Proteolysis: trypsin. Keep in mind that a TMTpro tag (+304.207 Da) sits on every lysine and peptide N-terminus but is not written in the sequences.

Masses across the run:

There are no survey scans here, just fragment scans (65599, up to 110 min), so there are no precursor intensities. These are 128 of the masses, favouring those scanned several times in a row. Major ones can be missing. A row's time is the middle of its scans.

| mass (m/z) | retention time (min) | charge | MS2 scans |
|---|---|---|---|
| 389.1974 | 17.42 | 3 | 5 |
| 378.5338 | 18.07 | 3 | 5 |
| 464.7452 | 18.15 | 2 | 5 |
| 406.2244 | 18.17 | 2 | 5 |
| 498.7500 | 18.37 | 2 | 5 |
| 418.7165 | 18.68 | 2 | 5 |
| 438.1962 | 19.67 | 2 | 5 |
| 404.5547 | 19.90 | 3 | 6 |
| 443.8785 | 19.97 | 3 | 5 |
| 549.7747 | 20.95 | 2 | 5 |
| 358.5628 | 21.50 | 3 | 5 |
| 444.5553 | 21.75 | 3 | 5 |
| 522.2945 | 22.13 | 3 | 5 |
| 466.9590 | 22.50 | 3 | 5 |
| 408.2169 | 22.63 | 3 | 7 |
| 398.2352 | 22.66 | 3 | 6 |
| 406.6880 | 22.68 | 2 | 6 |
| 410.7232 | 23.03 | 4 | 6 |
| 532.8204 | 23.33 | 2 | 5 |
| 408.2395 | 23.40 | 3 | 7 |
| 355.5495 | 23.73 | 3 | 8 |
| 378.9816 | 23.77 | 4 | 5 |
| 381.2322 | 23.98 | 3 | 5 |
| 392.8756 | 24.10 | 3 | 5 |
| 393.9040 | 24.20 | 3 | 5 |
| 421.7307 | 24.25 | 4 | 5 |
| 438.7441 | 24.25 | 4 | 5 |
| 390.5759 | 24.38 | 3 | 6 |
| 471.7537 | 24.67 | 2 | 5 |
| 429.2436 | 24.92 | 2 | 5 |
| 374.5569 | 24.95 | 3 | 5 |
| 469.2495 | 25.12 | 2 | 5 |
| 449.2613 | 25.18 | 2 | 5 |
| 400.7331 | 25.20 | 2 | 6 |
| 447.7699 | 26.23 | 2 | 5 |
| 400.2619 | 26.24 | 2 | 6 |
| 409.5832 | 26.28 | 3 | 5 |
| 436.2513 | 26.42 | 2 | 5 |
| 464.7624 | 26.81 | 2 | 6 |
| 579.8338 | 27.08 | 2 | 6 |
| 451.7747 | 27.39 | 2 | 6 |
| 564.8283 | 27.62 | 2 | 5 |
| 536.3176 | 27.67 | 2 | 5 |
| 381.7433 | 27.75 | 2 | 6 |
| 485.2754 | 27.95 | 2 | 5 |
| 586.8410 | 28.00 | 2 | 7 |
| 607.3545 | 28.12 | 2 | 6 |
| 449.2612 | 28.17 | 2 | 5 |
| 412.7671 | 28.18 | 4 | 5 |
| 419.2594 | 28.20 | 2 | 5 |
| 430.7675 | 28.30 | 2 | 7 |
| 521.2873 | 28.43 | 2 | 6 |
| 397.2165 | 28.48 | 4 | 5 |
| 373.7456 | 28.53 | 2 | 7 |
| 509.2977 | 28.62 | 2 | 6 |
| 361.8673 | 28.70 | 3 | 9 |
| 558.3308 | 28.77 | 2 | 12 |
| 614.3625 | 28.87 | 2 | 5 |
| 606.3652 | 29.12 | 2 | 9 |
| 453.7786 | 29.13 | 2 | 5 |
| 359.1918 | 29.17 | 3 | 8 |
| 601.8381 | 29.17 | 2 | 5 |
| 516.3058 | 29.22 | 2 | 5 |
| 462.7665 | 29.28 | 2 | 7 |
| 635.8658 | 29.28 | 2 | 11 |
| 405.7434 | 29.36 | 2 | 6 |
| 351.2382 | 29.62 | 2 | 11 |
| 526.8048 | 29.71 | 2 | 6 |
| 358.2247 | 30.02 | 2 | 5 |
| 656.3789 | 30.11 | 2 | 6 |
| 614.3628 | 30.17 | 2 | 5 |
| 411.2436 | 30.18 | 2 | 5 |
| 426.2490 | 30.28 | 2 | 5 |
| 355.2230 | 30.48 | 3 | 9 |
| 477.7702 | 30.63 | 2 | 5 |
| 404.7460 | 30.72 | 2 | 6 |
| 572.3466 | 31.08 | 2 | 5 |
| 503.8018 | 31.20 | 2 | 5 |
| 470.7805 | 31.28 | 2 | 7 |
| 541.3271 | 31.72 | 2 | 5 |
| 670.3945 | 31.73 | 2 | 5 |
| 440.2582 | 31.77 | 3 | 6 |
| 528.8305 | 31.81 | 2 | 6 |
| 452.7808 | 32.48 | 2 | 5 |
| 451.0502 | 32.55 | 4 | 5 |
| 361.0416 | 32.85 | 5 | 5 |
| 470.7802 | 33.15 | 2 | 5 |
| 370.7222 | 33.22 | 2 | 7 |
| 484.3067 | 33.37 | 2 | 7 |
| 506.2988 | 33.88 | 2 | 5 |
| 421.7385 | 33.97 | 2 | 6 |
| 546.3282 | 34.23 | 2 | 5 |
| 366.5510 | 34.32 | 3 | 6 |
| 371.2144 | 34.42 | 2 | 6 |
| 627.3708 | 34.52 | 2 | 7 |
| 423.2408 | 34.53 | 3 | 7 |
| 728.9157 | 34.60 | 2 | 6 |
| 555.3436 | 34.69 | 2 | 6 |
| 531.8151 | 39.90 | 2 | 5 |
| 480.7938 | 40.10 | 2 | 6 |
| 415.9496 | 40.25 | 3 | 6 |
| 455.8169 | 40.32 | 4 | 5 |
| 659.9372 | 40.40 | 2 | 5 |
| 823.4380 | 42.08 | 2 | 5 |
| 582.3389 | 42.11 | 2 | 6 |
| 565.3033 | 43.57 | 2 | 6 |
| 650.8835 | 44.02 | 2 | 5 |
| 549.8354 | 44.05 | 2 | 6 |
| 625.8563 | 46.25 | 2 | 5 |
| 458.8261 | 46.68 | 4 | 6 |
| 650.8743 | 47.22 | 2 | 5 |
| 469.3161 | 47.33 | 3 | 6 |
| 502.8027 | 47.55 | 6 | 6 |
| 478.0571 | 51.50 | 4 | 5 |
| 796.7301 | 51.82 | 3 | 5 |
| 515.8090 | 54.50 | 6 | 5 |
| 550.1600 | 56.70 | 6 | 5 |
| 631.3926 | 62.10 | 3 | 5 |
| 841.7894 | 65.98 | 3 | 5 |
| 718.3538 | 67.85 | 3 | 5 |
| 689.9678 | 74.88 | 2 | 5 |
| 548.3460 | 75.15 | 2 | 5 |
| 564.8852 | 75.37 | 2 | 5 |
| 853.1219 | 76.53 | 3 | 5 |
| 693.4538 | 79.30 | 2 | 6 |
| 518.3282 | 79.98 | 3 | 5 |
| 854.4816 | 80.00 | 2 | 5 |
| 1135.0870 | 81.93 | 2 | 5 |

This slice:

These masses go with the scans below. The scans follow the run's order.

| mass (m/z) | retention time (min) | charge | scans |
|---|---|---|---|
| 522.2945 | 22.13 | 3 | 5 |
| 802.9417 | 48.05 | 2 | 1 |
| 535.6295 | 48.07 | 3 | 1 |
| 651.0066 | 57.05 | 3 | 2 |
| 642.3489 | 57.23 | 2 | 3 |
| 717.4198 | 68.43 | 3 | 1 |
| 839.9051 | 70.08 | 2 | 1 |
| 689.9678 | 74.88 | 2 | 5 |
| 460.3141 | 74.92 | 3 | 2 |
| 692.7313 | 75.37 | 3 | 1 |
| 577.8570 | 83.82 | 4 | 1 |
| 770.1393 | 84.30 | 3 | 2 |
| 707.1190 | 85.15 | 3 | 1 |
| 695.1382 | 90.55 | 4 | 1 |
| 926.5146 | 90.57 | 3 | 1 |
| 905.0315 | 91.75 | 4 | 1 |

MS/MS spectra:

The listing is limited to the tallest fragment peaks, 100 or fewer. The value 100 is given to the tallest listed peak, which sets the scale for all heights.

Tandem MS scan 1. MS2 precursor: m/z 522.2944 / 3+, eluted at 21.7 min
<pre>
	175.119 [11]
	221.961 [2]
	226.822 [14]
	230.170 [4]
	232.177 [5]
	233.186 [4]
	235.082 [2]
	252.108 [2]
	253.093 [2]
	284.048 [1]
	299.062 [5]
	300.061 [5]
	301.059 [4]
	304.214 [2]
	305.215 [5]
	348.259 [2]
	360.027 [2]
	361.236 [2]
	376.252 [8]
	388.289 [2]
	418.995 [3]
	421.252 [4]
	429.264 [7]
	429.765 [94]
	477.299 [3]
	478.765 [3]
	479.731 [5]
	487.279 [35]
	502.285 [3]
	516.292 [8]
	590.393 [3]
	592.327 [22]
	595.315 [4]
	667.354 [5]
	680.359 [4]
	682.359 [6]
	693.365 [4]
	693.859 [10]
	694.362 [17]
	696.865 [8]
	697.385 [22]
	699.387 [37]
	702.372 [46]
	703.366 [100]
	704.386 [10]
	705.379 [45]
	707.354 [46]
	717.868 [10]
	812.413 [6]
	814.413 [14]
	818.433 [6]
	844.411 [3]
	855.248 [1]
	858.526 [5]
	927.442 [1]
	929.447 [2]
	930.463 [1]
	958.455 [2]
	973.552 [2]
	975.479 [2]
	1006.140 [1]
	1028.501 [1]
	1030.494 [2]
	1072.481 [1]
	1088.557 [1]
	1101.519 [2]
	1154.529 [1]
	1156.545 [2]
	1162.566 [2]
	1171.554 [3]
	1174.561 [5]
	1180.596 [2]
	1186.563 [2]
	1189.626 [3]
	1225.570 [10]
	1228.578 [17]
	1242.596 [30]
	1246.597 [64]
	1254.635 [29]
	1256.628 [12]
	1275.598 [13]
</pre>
Best match: ATDDHNKR
P(correct): 0.99
Labelled peaks:
mz,ion
429.765,y4++
707.354,b4
487.279,y5++
592.327,b3
175.119,y1
376.252,b1
516.292,prec-H2O+++
305.215,cleaved tag
858.526,y4
479.731,b6++
595.315,y7++
421.252,y4-NH3++
477.299,b2
1189.626,y7
478.765,y5-NH3++
844.411,b5
590.393,y2-NH3
973.552,y5
361.236,y3++
304.214,y2++
958.455,b6
348.259,a1
930.463,a6

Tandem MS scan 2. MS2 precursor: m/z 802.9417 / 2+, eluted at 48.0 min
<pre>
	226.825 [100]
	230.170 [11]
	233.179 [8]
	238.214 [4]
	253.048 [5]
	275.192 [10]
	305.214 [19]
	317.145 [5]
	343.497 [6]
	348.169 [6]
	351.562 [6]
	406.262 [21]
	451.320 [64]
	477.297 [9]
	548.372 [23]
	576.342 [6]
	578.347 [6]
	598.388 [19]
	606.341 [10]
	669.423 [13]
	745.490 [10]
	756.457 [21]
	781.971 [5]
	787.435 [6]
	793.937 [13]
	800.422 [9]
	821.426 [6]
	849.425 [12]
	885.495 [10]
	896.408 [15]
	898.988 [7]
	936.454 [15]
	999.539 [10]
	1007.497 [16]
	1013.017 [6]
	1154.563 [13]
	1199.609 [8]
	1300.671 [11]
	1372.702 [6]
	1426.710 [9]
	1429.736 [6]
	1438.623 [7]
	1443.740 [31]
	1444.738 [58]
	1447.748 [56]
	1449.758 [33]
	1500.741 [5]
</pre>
Best match: TAENESAFK
P(correct): 0.99
Labelled peaks:
mz,ion
451.320,y1
756.457,y4
406.262,b1
305.214,cleaved tag
598.388,y2
1007.497,b7
936.454,b6
1154.563,b8
793.937,prec-H2O++
669.423,y3
849.425,b5
885.495,y5
606.341,b3
999.539,y6
477.297,b2
1199.609,y8
578.347,a3
821.426,a5

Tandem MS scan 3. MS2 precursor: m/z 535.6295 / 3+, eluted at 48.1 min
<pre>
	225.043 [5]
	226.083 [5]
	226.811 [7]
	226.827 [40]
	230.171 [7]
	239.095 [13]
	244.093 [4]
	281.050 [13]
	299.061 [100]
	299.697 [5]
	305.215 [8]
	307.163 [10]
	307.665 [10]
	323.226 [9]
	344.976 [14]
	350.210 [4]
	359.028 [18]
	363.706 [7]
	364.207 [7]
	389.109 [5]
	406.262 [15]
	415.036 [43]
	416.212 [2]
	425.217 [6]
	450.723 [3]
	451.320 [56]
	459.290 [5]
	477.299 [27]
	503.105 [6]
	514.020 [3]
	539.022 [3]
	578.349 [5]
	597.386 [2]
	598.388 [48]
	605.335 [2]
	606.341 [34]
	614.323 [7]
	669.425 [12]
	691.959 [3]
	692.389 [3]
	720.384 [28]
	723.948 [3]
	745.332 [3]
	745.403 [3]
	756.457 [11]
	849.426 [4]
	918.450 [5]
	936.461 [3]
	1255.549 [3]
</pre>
The same neutral mass as scan 2, at another charge and at about the same time. Recurring here: scan 2's b2, b3, b5, b6, y1, y2, y3 and y4.
Best match: TAENESAFK
P(correct): 0.99
Labelled peaks:
mz,ion
451.320,y1
598.388,y2
606.341,b3
720.384,b4
477.299,b2
406.262,b1
669.425,y3
756.457,y4
305.215,cleaved tag
578.349,a3
918.450,b6-H2O
226.083,internal-EN-H2O
299.697,y2++
459.290,b2-H2O
244.093,internal-EN
849.426,b5
692.389,a4
936.461,b6

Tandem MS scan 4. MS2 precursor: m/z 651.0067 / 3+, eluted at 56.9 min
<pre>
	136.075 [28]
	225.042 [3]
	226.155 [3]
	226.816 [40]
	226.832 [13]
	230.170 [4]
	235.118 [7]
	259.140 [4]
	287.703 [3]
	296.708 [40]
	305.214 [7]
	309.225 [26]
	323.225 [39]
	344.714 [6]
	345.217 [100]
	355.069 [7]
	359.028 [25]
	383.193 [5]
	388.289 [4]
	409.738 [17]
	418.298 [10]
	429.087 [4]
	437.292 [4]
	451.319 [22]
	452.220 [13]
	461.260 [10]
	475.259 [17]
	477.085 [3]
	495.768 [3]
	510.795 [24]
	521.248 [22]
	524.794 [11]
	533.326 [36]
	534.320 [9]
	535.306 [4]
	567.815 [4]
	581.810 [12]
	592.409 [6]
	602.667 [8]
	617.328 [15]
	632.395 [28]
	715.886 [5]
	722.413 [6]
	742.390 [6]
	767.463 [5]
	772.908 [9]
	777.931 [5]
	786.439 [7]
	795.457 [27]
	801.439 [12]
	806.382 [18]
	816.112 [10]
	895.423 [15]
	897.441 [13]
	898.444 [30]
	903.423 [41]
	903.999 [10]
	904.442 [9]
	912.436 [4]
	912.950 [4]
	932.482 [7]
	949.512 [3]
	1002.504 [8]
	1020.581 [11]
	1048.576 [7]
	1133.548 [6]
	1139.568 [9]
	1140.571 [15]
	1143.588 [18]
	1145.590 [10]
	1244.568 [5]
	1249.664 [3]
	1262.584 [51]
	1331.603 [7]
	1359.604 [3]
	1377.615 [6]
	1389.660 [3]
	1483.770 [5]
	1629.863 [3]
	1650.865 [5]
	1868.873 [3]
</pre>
Best match: IRN(deam)EMVPGVEGGMTR
P(correct): 0.99
Labelled peaks:
mz,ion
345.217,b3++
1262.584,y12
521.248,y5
806.382,y8
409.738,b4++
475.259,b5++
452.220,y9++
801.439,b4-NH3
1020.581,a6
524.794,b6++
418.298,b1
772.908,b12++
1002.504,y10
1048.576,b6
305.214,cleaved tag
932.482,b5-NH3
1133.548,y11
1377.615,y13
1244.568,y12-H2O
383.193,internal-PGVE
715.886,b10++
259.140,y2-NH3
287.703,b2++
949.512,b5
1359.604,y13-H2O

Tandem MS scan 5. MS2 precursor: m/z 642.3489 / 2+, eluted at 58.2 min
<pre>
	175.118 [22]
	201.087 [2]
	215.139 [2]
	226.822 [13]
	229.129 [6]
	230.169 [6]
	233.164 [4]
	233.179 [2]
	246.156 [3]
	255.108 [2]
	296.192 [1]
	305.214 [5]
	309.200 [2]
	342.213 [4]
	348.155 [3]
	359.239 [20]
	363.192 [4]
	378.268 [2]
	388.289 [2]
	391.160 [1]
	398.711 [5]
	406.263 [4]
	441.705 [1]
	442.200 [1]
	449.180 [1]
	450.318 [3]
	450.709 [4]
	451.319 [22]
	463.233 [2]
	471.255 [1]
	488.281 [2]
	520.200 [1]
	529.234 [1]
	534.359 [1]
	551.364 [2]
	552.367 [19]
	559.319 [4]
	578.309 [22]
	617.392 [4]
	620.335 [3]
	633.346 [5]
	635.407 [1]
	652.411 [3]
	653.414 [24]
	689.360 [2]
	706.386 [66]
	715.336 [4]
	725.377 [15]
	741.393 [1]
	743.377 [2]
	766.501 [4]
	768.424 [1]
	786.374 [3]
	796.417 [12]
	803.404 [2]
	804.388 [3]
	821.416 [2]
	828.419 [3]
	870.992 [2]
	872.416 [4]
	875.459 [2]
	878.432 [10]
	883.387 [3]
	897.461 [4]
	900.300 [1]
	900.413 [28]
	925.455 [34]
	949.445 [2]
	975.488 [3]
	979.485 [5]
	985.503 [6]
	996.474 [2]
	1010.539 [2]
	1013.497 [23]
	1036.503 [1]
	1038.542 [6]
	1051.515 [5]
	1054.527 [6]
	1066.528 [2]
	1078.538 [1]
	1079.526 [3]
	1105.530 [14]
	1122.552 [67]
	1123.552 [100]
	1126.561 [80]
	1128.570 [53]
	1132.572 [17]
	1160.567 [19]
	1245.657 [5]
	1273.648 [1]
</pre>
Best match: TGDFAELAR
P(correct): 0.99
Labelled peaks:
mz,ion
706.386,y6
925.455,b6
578.309,b3
175.118,y1
359.239,y3
725.377,b4
796.417,b5
878.432,y8
229.129,y2-NH3
1038.542,b7
633.346,prec-H2O++
305.214,cleaved tag
406.263,b1
559.319,y5
342.213,y3-NH3
897.461,a6
246.156,y2
348.155,internal-FAE
804.388,y7-NH3
821.416,y7
803.404,y7-H2O
488.281,y4
1010.539,a7
378.268,a1
689.360,y6-NH3
471.255,y4-NH3
391.160,internal-GDFA

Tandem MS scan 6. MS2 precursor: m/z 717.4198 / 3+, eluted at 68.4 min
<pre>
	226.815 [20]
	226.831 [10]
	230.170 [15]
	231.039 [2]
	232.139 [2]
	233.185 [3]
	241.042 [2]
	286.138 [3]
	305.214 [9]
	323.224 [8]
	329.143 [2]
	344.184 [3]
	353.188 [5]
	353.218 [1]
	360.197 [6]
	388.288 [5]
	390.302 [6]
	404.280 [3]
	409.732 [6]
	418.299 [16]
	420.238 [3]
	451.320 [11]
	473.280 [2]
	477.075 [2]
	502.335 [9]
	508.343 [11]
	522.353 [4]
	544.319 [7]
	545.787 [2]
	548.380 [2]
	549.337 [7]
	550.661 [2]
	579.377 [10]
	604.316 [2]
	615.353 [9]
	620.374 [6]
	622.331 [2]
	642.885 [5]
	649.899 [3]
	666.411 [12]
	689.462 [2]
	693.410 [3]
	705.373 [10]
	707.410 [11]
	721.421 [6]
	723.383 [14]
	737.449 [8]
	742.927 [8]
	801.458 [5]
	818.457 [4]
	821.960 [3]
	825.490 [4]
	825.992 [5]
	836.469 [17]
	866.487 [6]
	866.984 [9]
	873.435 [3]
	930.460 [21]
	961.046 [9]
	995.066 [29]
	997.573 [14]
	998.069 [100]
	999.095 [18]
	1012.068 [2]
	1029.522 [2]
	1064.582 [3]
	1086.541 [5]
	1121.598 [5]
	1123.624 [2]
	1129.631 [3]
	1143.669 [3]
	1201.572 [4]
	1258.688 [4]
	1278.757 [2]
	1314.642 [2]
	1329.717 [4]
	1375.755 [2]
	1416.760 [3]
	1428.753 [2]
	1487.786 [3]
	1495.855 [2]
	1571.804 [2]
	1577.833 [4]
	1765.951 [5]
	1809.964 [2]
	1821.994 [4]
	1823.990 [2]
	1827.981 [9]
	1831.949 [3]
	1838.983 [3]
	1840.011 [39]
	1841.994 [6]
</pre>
Best match: LMATMKEASAGK
P(correct): 0.99
Labelled peaks:
mz,ion
418.299,b1
666.411,y4
508.343,y2
707.410,b7++
451.320,y1
579.377,y3
305.214,cleaved tag
866.984,y11++
737.449,y5
742.927,b8++
549.337,b2
721.421,b4
866.487,y6
390.302,a1
620.374,b3
642.885,b6++
801.458,y10++
649.899,y7++
821.960,b10++

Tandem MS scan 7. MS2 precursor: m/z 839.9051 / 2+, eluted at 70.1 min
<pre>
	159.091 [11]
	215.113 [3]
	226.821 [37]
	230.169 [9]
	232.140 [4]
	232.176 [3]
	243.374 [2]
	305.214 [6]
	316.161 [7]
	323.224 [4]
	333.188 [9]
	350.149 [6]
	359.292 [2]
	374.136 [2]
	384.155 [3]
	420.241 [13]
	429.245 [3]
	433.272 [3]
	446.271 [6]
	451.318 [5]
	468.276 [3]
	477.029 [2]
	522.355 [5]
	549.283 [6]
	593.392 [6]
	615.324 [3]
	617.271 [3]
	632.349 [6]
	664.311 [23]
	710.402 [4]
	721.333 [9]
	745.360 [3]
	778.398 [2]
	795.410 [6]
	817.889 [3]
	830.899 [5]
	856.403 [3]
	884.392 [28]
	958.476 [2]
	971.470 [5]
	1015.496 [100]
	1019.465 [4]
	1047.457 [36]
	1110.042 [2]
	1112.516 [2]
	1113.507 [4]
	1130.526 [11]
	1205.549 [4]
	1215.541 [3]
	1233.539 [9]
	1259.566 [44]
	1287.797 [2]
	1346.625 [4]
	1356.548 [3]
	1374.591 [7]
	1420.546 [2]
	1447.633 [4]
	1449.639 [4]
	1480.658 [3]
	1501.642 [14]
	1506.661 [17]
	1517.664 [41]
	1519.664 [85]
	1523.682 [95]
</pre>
Best match: DEDGYYWITGR
P(correct): 0.99
Labelled peaks:
mz,ion
1015.496,y8
1259.566,y10
1047.457,b6
884.392,b5
664.311,b3
420.241,b1
1130.526,y9
159.091,imm(W)
721.333,b4
333.188,y3
1233.539,b7
316.161,y3-NH3
446.271,y4
549.283,b2
305.214,cleaved tag
795.410,y6
632.349,y5
350.149,internal-YW
830.899,prec-H2O++
1019.465,a6
1346.625,b8
232.140,y2
1113.507,y9-NH3
384.155,internal-GYY
856.403,a5
615.324,y5-NH3
429.245,y4-NH3
215.113,y2-NH3
1112.516,y9-H2O
958.476,y7

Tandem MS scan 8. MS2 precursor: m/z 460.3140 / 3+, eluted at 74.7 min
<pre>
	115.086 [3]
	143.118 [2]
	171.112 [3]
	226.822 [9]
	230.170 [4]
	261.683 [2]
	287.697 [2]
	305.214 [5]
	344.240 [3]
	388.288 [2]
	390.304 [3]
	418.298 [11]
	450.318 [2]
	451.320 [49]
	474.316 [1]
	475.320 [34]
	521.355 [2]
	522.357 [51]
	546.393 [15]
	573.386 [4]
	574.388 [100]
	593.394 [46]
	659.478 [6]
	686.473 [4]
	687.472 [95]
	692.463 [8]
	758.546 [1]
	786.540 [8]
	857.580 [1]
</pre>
Best match: IGVLVAAK
P(correct): 0.99
Labelled peaks:
mz,ion
574.388,b3
687.472,b4
522.357,y2
451.320,y1
593.394,y3
475.320,b2
546.393,a3
418.298,b1
692.463,y4
786.540,b5
659.478,a4
305.214,cleaved tag
171.112,internal-VA
390.304,a1
261.683,y2++
143.118,internal-VA-CO
758.546,a5
857.580,b6

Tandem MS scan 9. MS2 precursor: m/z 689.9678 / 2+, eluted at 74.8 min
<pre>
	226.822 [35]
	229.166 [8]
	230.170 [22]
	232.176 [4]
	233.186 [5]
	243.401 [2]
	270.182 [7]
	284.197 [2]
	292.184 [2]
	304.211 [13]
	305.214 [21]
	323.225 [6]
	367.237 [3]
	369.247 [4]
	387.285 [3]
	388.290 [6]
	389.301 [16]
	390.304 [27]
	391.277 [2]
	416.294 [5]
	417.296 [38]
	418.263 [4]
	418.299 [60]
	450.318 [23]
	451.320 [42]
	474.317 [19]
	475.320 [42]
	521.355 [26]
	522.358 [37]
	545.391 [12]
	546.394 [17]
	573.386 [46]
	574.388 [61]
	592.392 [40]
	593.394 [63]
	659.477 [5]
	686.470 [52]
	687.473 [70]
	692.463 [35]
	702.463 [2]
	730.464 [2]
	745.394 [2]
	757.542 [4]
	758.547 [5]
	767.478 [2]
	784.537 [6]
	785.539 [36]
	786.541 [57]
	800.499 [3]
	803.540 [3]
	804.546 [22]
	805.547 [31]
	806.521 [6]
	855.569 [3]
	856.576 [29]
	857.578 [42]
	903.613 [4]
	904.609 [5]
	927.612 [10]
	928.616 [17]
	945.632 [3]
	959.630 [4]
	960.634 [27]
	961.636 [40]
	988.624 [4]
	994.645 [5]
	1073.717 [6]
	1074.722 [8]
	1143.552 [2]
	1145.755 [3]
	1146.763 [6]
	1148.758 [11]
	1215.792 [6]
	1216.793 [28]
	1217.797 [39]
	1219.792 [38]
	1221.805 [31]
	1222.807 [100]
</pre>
The same neutral mass as scan 8, at another charge and at about the same time. Recurring here: scan 8's b3, b4, b5, b6, y1, y2, y3 and y4.
Best match: IGVLVAAK
P(correct): 0.99
Labelled peaks:
mz,ion
687.473,b4
593.394,y3
574.388,b3
418.299,b1
786.541,b5
857.578,b6
475.320,b2
451.320,y1
961.636,y7
522.358,y2
692.463,y4
805.547,y5
390.304,a1
305.214,cleaved tag
928.616,b7
546.394,a3
270.182,internal-GVL
659.477,a4
758.547,a5
904.609,y6
369.247,internal-GVLV
284.197,internal-LVA

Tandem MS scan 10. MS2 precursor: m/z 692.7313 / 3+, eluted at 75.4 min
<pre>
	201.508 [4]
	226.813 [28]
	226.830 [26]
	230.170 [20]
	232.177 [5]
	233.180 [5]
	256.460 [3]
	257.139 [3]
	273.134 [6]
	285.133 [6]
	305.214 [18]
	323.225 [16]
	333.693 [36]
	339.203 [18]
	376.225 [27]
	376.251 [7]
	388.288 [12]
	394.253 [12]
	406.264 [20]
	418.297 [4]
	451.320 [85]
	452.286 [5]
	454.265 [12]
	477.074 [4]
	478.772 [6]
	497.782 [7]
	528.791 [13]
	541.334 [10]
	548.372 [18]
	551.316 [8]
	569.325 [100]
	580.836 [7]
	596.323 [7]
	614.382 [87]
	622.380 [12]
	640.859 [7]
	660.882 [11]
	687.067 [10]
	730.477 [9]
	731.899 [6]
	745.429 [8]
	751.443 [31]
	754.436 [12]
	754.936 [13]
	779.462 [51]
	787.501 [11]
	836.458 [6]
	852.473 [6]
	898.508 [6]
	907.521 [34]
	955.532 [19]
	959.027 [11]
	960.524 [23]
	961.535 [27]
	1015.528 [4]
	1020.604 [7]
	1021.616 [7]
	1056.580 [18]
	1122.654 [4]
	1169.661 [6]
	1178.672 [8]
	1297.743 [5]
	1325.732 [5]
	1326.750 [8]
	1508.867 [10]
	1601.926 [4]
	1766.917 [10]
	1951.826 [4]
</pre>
Best match: TYPLQLTGFHYK
P(correct): 0.99
Labelled peaks:
mz,ion
569.325,b2
614.382,y2
451.320,y1
779.462,b4
907.521,b5
751.443,y3
376.225,y3++
406.264,b1
955.532,y5
1056.580,y6
339.203,internal-PLQ
305.214,cleaved tag
528.791,y6++
754.936,y10++ M+1
754.436,y10++
541.334,a2
1178.672,b8
745.429,y10-H2O++
551.316,b2-H2O
1021.616,b6 M+1
1020.604,b6
285.133,internal-FH
1169.661,y7
898.508,y4
731.899,b10++
1325.732,b9
452.286,internal-PLQL
1297.743,a9
257.139,internal-FH-CO

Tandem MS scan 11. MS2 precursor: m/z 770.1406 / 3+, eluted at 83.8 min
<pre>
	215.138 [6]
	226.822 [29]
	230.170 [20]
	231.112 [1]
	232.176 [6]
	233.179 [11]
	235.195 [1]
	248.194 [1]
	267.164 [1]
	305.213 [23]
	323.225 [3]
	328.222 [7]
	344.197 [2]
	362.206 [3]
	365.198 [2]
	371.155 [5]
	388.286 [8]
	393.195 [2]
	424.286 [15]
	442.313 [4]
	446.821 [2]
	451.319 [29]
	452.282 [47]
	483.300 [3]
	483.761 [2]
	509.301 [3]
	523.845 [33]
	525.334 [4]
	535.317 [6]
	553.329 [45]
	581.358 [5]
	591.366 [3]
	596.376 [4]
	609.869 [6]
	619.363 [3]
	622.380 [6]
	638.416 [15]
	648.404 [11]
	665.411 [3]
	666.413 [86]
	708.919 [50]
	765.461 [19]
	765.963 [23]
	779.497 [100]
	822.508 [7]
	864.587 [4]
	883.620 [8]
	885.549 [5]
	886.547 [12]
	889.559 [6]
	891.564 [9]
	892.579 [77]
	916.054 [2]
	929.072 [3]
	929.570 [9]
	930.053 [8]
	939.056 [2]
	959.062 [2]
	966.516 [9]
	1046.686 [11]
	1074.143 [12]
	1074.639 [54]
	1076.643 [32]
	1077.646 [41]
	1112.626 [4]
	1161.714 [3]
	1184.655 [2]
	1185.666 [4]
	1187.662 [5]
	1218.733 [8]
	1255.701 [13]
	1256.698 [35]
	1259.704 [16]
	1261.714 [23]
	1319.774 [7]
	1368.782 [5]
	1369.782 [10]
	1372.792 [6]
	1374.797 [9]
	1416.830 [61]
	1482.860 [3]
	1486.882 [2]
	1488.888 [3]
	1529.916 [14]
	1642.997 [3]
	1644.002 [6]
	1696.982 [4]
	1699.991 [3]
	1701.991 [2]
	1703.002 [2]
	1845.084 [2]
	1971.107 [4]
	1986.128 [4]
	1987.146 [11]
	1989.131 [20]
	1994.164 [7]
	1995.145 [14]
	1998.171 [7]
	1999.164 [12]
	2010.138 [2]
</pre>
Best match: FTLILPTGDYKK
P(correct): 0.99
Labelled peaks:
mz,ion
779.497,b4
666.413,b3
892.579,b5
1416.830,y7
708.919,y7++
452.282,b1
553.329,b2
523.845,y3++
451.319,y1
765.963,y8++ M+1
305.213,cleaved tag
765.461,y8++
424.286,a1
638.416,a3
1529.916,y8
648.404,b3-H2O
1046.686,y3
966.516,internal-PTGDYK
883.620,y2
1218.733,y5
1319.774,y6
328.222,internal-TLI
535.317,b2-H2O
215.138,internal-TL
609.869,y5++
581.358,y4++
371.155,internal-PTGD
864.587,a5
442.313,y2++
525.334,a2
596.376,internal-YK
929.072,y11++
1642.997,y9
1161.714,y4

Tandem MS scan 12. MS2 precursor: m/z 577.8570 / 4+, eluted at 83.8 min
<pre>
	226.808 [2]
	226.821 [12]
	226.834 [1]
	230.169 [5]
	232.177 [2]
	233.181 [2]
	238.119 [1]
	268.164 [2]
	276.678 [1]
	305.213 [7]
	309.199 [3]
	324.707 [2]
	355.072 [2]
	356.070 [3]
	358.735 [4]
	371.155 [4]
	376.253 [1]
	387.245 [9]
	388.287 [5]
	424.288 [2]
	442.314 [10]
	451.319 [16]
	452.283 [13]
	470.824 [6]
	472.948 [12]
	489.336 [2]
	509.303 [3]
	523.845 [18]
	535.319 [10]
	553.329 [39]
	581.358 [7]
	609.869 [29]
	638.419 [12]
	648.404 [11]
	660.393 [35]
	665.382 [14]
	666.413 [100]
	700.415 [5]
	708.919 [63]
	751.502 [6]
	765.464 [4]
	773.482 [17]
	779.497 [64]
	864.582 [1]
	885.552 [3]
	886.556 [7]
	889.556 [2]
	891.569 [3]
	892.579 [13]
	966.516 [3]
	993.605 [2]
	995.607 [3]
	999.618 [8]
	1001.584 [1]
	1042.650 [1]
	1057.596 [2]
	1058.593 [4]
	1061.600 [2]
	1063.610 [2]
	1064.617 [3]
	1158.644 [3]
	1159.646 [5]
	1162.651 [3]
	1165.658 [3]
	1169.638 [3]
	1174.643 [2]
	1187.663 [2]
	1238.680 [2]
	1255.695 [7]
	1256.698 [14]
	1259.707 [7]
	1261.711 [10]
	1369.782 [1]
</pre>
The same neutral mass as scan 11, in a different charge state and at about the same time. The peaks in common include that scan's b5, y1, y2++, y3++, y4++, y5++, y7++ and y8++.
Best match: FTLILPTGDYKK
P(correct): 0.99
Labelled peaks:
mz,ion
666.413,b3
779.497,b4
708.919,y7++
553.329,b2
660.393,y6++
609.869,y5++
523.845,y3++
451.319,y1
892.579,b5
452.283,b1
472.948,y7+++
638.419,a3
648.404,b3-H2O
535.319,b2-H2O
442.314,y2++
305.213,cleaved tag
581.358,y4++
751.502,a4
765.464,y8++
371.155,internal-PTGD
966.516,internal-PTGDYK
424.288,a1
864.582,a5

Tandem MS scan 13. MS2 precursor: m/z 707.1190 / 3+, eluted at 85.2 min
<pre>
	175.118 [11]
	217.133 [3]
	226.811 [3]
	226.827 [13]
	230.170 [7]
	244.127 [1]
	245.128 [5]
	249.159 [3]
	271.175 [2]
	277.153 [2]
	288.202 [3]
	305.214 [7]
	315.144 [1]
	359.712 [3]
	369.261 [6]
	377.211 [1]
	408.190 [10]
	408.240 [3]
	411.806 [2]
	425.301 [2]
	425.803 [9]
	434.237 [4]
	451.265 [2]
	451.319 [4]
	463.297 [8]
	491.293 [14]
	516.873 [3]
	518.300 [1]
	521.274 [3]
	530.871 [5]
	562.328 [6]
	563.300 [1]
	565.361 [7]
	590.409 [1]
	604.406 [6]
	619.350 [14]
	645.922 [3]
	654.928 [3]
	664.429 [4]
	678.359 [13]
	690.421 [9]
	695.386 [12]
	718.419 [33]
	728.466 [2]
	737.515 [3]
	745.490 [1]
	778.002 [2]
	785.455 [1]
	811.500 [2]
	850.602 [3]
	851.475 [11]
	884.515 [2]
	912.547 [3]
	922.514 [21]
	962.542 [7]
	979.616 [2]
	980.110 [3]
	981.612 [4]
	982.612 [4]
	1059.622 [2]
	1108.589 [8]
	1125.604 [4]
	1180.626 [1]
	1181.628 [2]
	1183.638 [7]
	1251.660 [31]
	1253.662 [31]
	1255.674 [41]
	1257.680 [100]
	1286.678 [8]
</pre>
Best match: KIPIFTFVNK
P(correct): 0.90
Labelled peaks:
mz,ion
425.803,b2++
305.214,cleaved tag
565.361,y2
369.261,b1++
604.406,b5++
530.871,b4++
451.319,y1
664.429,y3
654.928,b6++
645.922,b6-H2O++
850.602,b2
737.515,b1
912.547,y5
728.466,b7++
1059.622,y6
811.500,y4
778.002,b8++
Probable second peptide in the scan: WAGVPFYLR (2+), giving y1 175.118, y2 288.202, y3 451.265, b2 562.328, b3 619.350, y5 695.386, b4 718.419, y7 851.475, y8 922.514, b6 962.542, b7 1125.604

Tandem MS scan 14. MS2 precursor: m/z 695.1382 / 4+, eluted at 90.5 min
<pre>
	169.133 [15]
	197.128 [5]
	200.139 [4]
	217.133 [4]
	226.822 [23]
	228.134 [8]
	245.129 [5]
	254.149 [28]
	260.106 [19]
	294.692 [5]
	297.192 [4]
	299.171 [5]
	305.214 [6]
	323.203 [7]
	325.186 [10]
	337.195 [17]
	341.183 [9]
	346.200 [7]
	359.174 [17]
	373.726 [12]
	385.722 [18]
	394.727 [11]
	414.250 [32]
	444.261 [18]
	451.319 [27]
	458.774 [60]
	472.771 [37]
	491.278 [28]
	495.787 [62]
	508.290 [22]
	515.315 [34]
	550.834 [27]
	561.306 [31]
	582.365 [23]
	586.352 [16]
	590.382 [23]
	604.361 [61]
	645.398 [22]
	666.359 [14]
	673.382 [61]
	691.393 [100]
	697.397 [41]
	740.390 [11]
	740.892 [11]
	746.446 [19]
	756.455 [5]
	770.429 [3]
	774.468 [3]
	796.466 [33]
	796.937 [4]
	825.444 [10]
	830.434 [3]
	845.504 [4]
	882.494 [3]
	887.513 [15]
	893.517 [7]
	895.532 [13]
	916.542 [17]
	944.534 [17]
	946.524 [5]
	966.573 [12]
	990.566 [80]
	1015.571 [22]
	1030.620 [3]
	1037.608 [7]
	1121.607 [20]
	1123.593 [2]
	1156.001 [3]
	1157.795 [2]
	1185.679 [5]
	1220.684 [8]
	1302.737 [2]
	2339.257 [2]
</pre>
Best match: DAISPVGALGLMQVMPFTGHK
P(correct): 0.99
Labelled peaks:
mz,ion
691.393,b4
990.566,y6
495.787,y6++
604.361,b3
673.382,b4-H2O
561.306,y7++
254.149,internal-PVG
491.278,b2
451.319,y1
645.398,y3
1015.571,b8
1121.607,y7
746.446,y4
260.106,internal-MQ
916.542,a7
359.174,internal-MQV
944.534,b7
586.352,b3-H2O
169.133,internal-PV-CO
887.513,b6
666.359,y9-NH3++
373.726,y4++
740.892,y10++ M+1
740.390,y10++
825.444,y12++
325.186,internal-PVGA
341.183,internal-SPVG
228.134,internal-QV
1220.684,y8
893.517,y5
323.203,y3++
305.214,cleaved tag
197.128,internal-PV
1185.679,b10
294.692,y2++
245.129,internal-LM
299.171,internal-GALG
200.139,internal-QV-CO
796.937,y11++
770.429,b5-H2O

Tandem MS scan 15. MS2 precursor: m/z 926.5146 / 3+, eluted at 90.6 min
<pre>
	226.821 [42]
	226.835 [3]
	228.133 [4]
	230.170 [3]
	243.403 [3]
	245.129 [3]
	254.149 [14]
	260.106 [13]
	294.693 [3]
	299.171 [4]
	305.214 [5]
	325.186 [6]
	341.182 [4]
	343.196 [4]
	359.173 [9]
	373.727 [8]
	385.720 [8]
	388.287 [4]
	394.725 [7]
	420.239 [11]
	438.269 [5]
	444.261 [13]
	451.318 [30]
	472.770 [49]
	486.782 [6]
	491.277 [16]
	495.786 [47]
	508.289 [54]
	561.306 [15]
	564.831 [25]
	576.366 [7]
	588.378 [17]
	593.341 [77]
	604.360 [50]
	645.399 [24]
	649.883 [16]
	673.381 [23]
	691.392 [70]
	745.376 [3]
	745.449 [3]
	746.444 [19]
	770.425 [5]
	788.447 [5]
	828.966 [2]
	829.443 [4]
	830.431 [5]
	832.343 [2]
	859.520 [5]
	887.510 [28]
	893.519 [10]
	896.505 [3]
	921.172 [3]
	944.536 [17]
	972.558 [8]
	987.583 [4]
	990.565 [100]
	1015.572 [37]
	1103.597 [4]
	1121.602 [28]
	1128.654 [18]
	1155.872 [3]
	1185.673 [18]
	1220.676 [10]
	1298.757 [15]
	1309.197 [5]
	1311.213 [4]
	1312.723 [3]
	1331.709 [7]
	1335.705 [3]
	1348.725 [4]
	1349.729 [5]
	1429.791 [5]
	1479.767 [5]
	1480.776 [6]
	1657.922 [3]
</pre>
The same neutral mass as scan 14, at another charge and at about the same time. Shared peaks include scan 14's y4, y4++, y5, y6, y6++, y7, y7++ and y8.
Best match: DAISPVGALGLMQVMPFTGHK
P(correct): 0.99
Labelled peaks:
mz,ion
990.565,y6
691.392,b4
604.360,b3
495.786,y6++
1015.572,b8
451.318,y1
1121.602,y7
887.510,b6
645.399,y3
673.381,b4-H2O
746.444,y4
1128.654,b9
1185.673,b10
588.378,y2
944.536,b7
491.277,b2
1298.757,b11
561.306,y7++
254.149,internal-PVG
260.106,internal-MQ
420.239,b1
893.519,y5
1220.676,y8
359.173,internal-MQV
373.727,y4++
972.558,y6-H2O
1331.709,y9-NH3
576.366,a3
1480.776,y10 M+1
325.186,internal-PVGA
486.782,y6-H2O++
438.269,internal-PVGAL
770.425,b5-H2O
1429.791,b12
305.214,cleaved tag
859.520,a6
1479.767,y10
1349.729,y9 M+1
788.447,b5
228.133,internal-QV
341.182,internal-SPVG
1348.725,y9
1103.597,y7-H2O
299.171,internal-GALG
294.693,y2++
245.129,internal-LM

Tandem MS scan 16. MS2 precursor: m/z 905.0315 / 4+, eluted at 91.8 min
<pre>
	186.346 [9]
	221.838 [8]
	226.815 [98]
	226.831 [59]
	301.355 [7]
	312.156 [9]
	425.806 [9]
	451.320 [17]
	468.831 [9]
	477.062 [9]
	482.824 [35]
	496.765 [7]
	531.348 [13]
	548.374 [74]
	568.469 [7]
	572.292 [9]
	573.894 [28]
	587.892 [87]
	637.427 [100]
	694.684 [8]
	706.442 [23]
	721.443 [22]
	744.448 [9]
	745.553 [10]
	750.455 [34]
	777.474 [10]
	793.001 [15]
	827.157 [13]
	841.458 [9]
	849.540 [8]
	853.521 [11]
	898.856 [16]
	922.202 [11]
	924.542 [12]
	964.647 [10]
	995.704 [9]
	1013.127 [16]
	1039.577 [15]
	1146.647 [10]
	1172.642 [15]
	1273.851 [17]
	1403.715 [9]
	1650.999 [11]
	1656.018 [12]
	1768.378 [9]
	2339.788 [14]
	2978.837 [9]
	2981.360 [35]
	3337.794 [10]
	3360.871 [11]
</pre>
Best match: KINPLVPVDLVIDHSVMVDAFGTPK
P(correct): 0.99
Labelled peaks:
mz,ion
637.427,b6++
587.892,b5++
548.374,y2
482.824,b3++
750.455,b15+++
706.442,y4
721.443,b14+++
451.320,y1
1273.851,b6
1013.127,b13++
793.001,b9++
1172.642,y19++
1039.577,y7
531.348,b4++
827.157,b17+++
924.542,y6
853.521,y5
922.202,b20+++
964.647,b3
425.806,b2++
312.156,internal-PVD
849.540,b10++

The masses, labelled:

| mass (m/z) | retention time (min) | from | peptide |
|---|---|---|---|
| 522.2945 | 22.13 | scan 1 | ATDDHNKR |
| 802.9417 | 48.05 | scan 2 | TAENESAFK |
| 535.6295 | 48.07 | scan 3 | TAENESAFK |
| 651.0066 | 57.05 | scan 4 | IRN(deam)EMVPGVEGGMTR |
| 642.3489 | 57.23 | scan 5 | TGDFAELAR |
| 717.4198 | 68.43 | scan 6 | LMATMKEASAGK |
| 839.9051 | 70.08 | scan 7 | DEDGYYWITGR |
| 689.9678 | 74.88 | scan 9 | IGVLVAAK |
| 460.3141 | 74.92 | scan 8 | IGVLVAAK |
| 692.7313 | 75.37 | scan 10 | TYPLQLTGFHYK |
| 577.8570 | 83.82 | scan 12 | FTLILPTGDYKK |
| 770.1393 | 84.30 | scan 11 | FTLILPTGDYKK |
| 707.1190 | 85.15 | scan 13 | KIPIFTFVNK |
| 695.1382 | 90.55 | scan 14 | DAISPVGALGLMQVMPFTGHK |
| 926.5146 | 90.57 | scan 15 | DAISPVGALGLMQVMPFTGHK |
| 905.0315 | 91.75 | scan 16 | KINPLVPVDLVIDHSVMVDAFGTPK |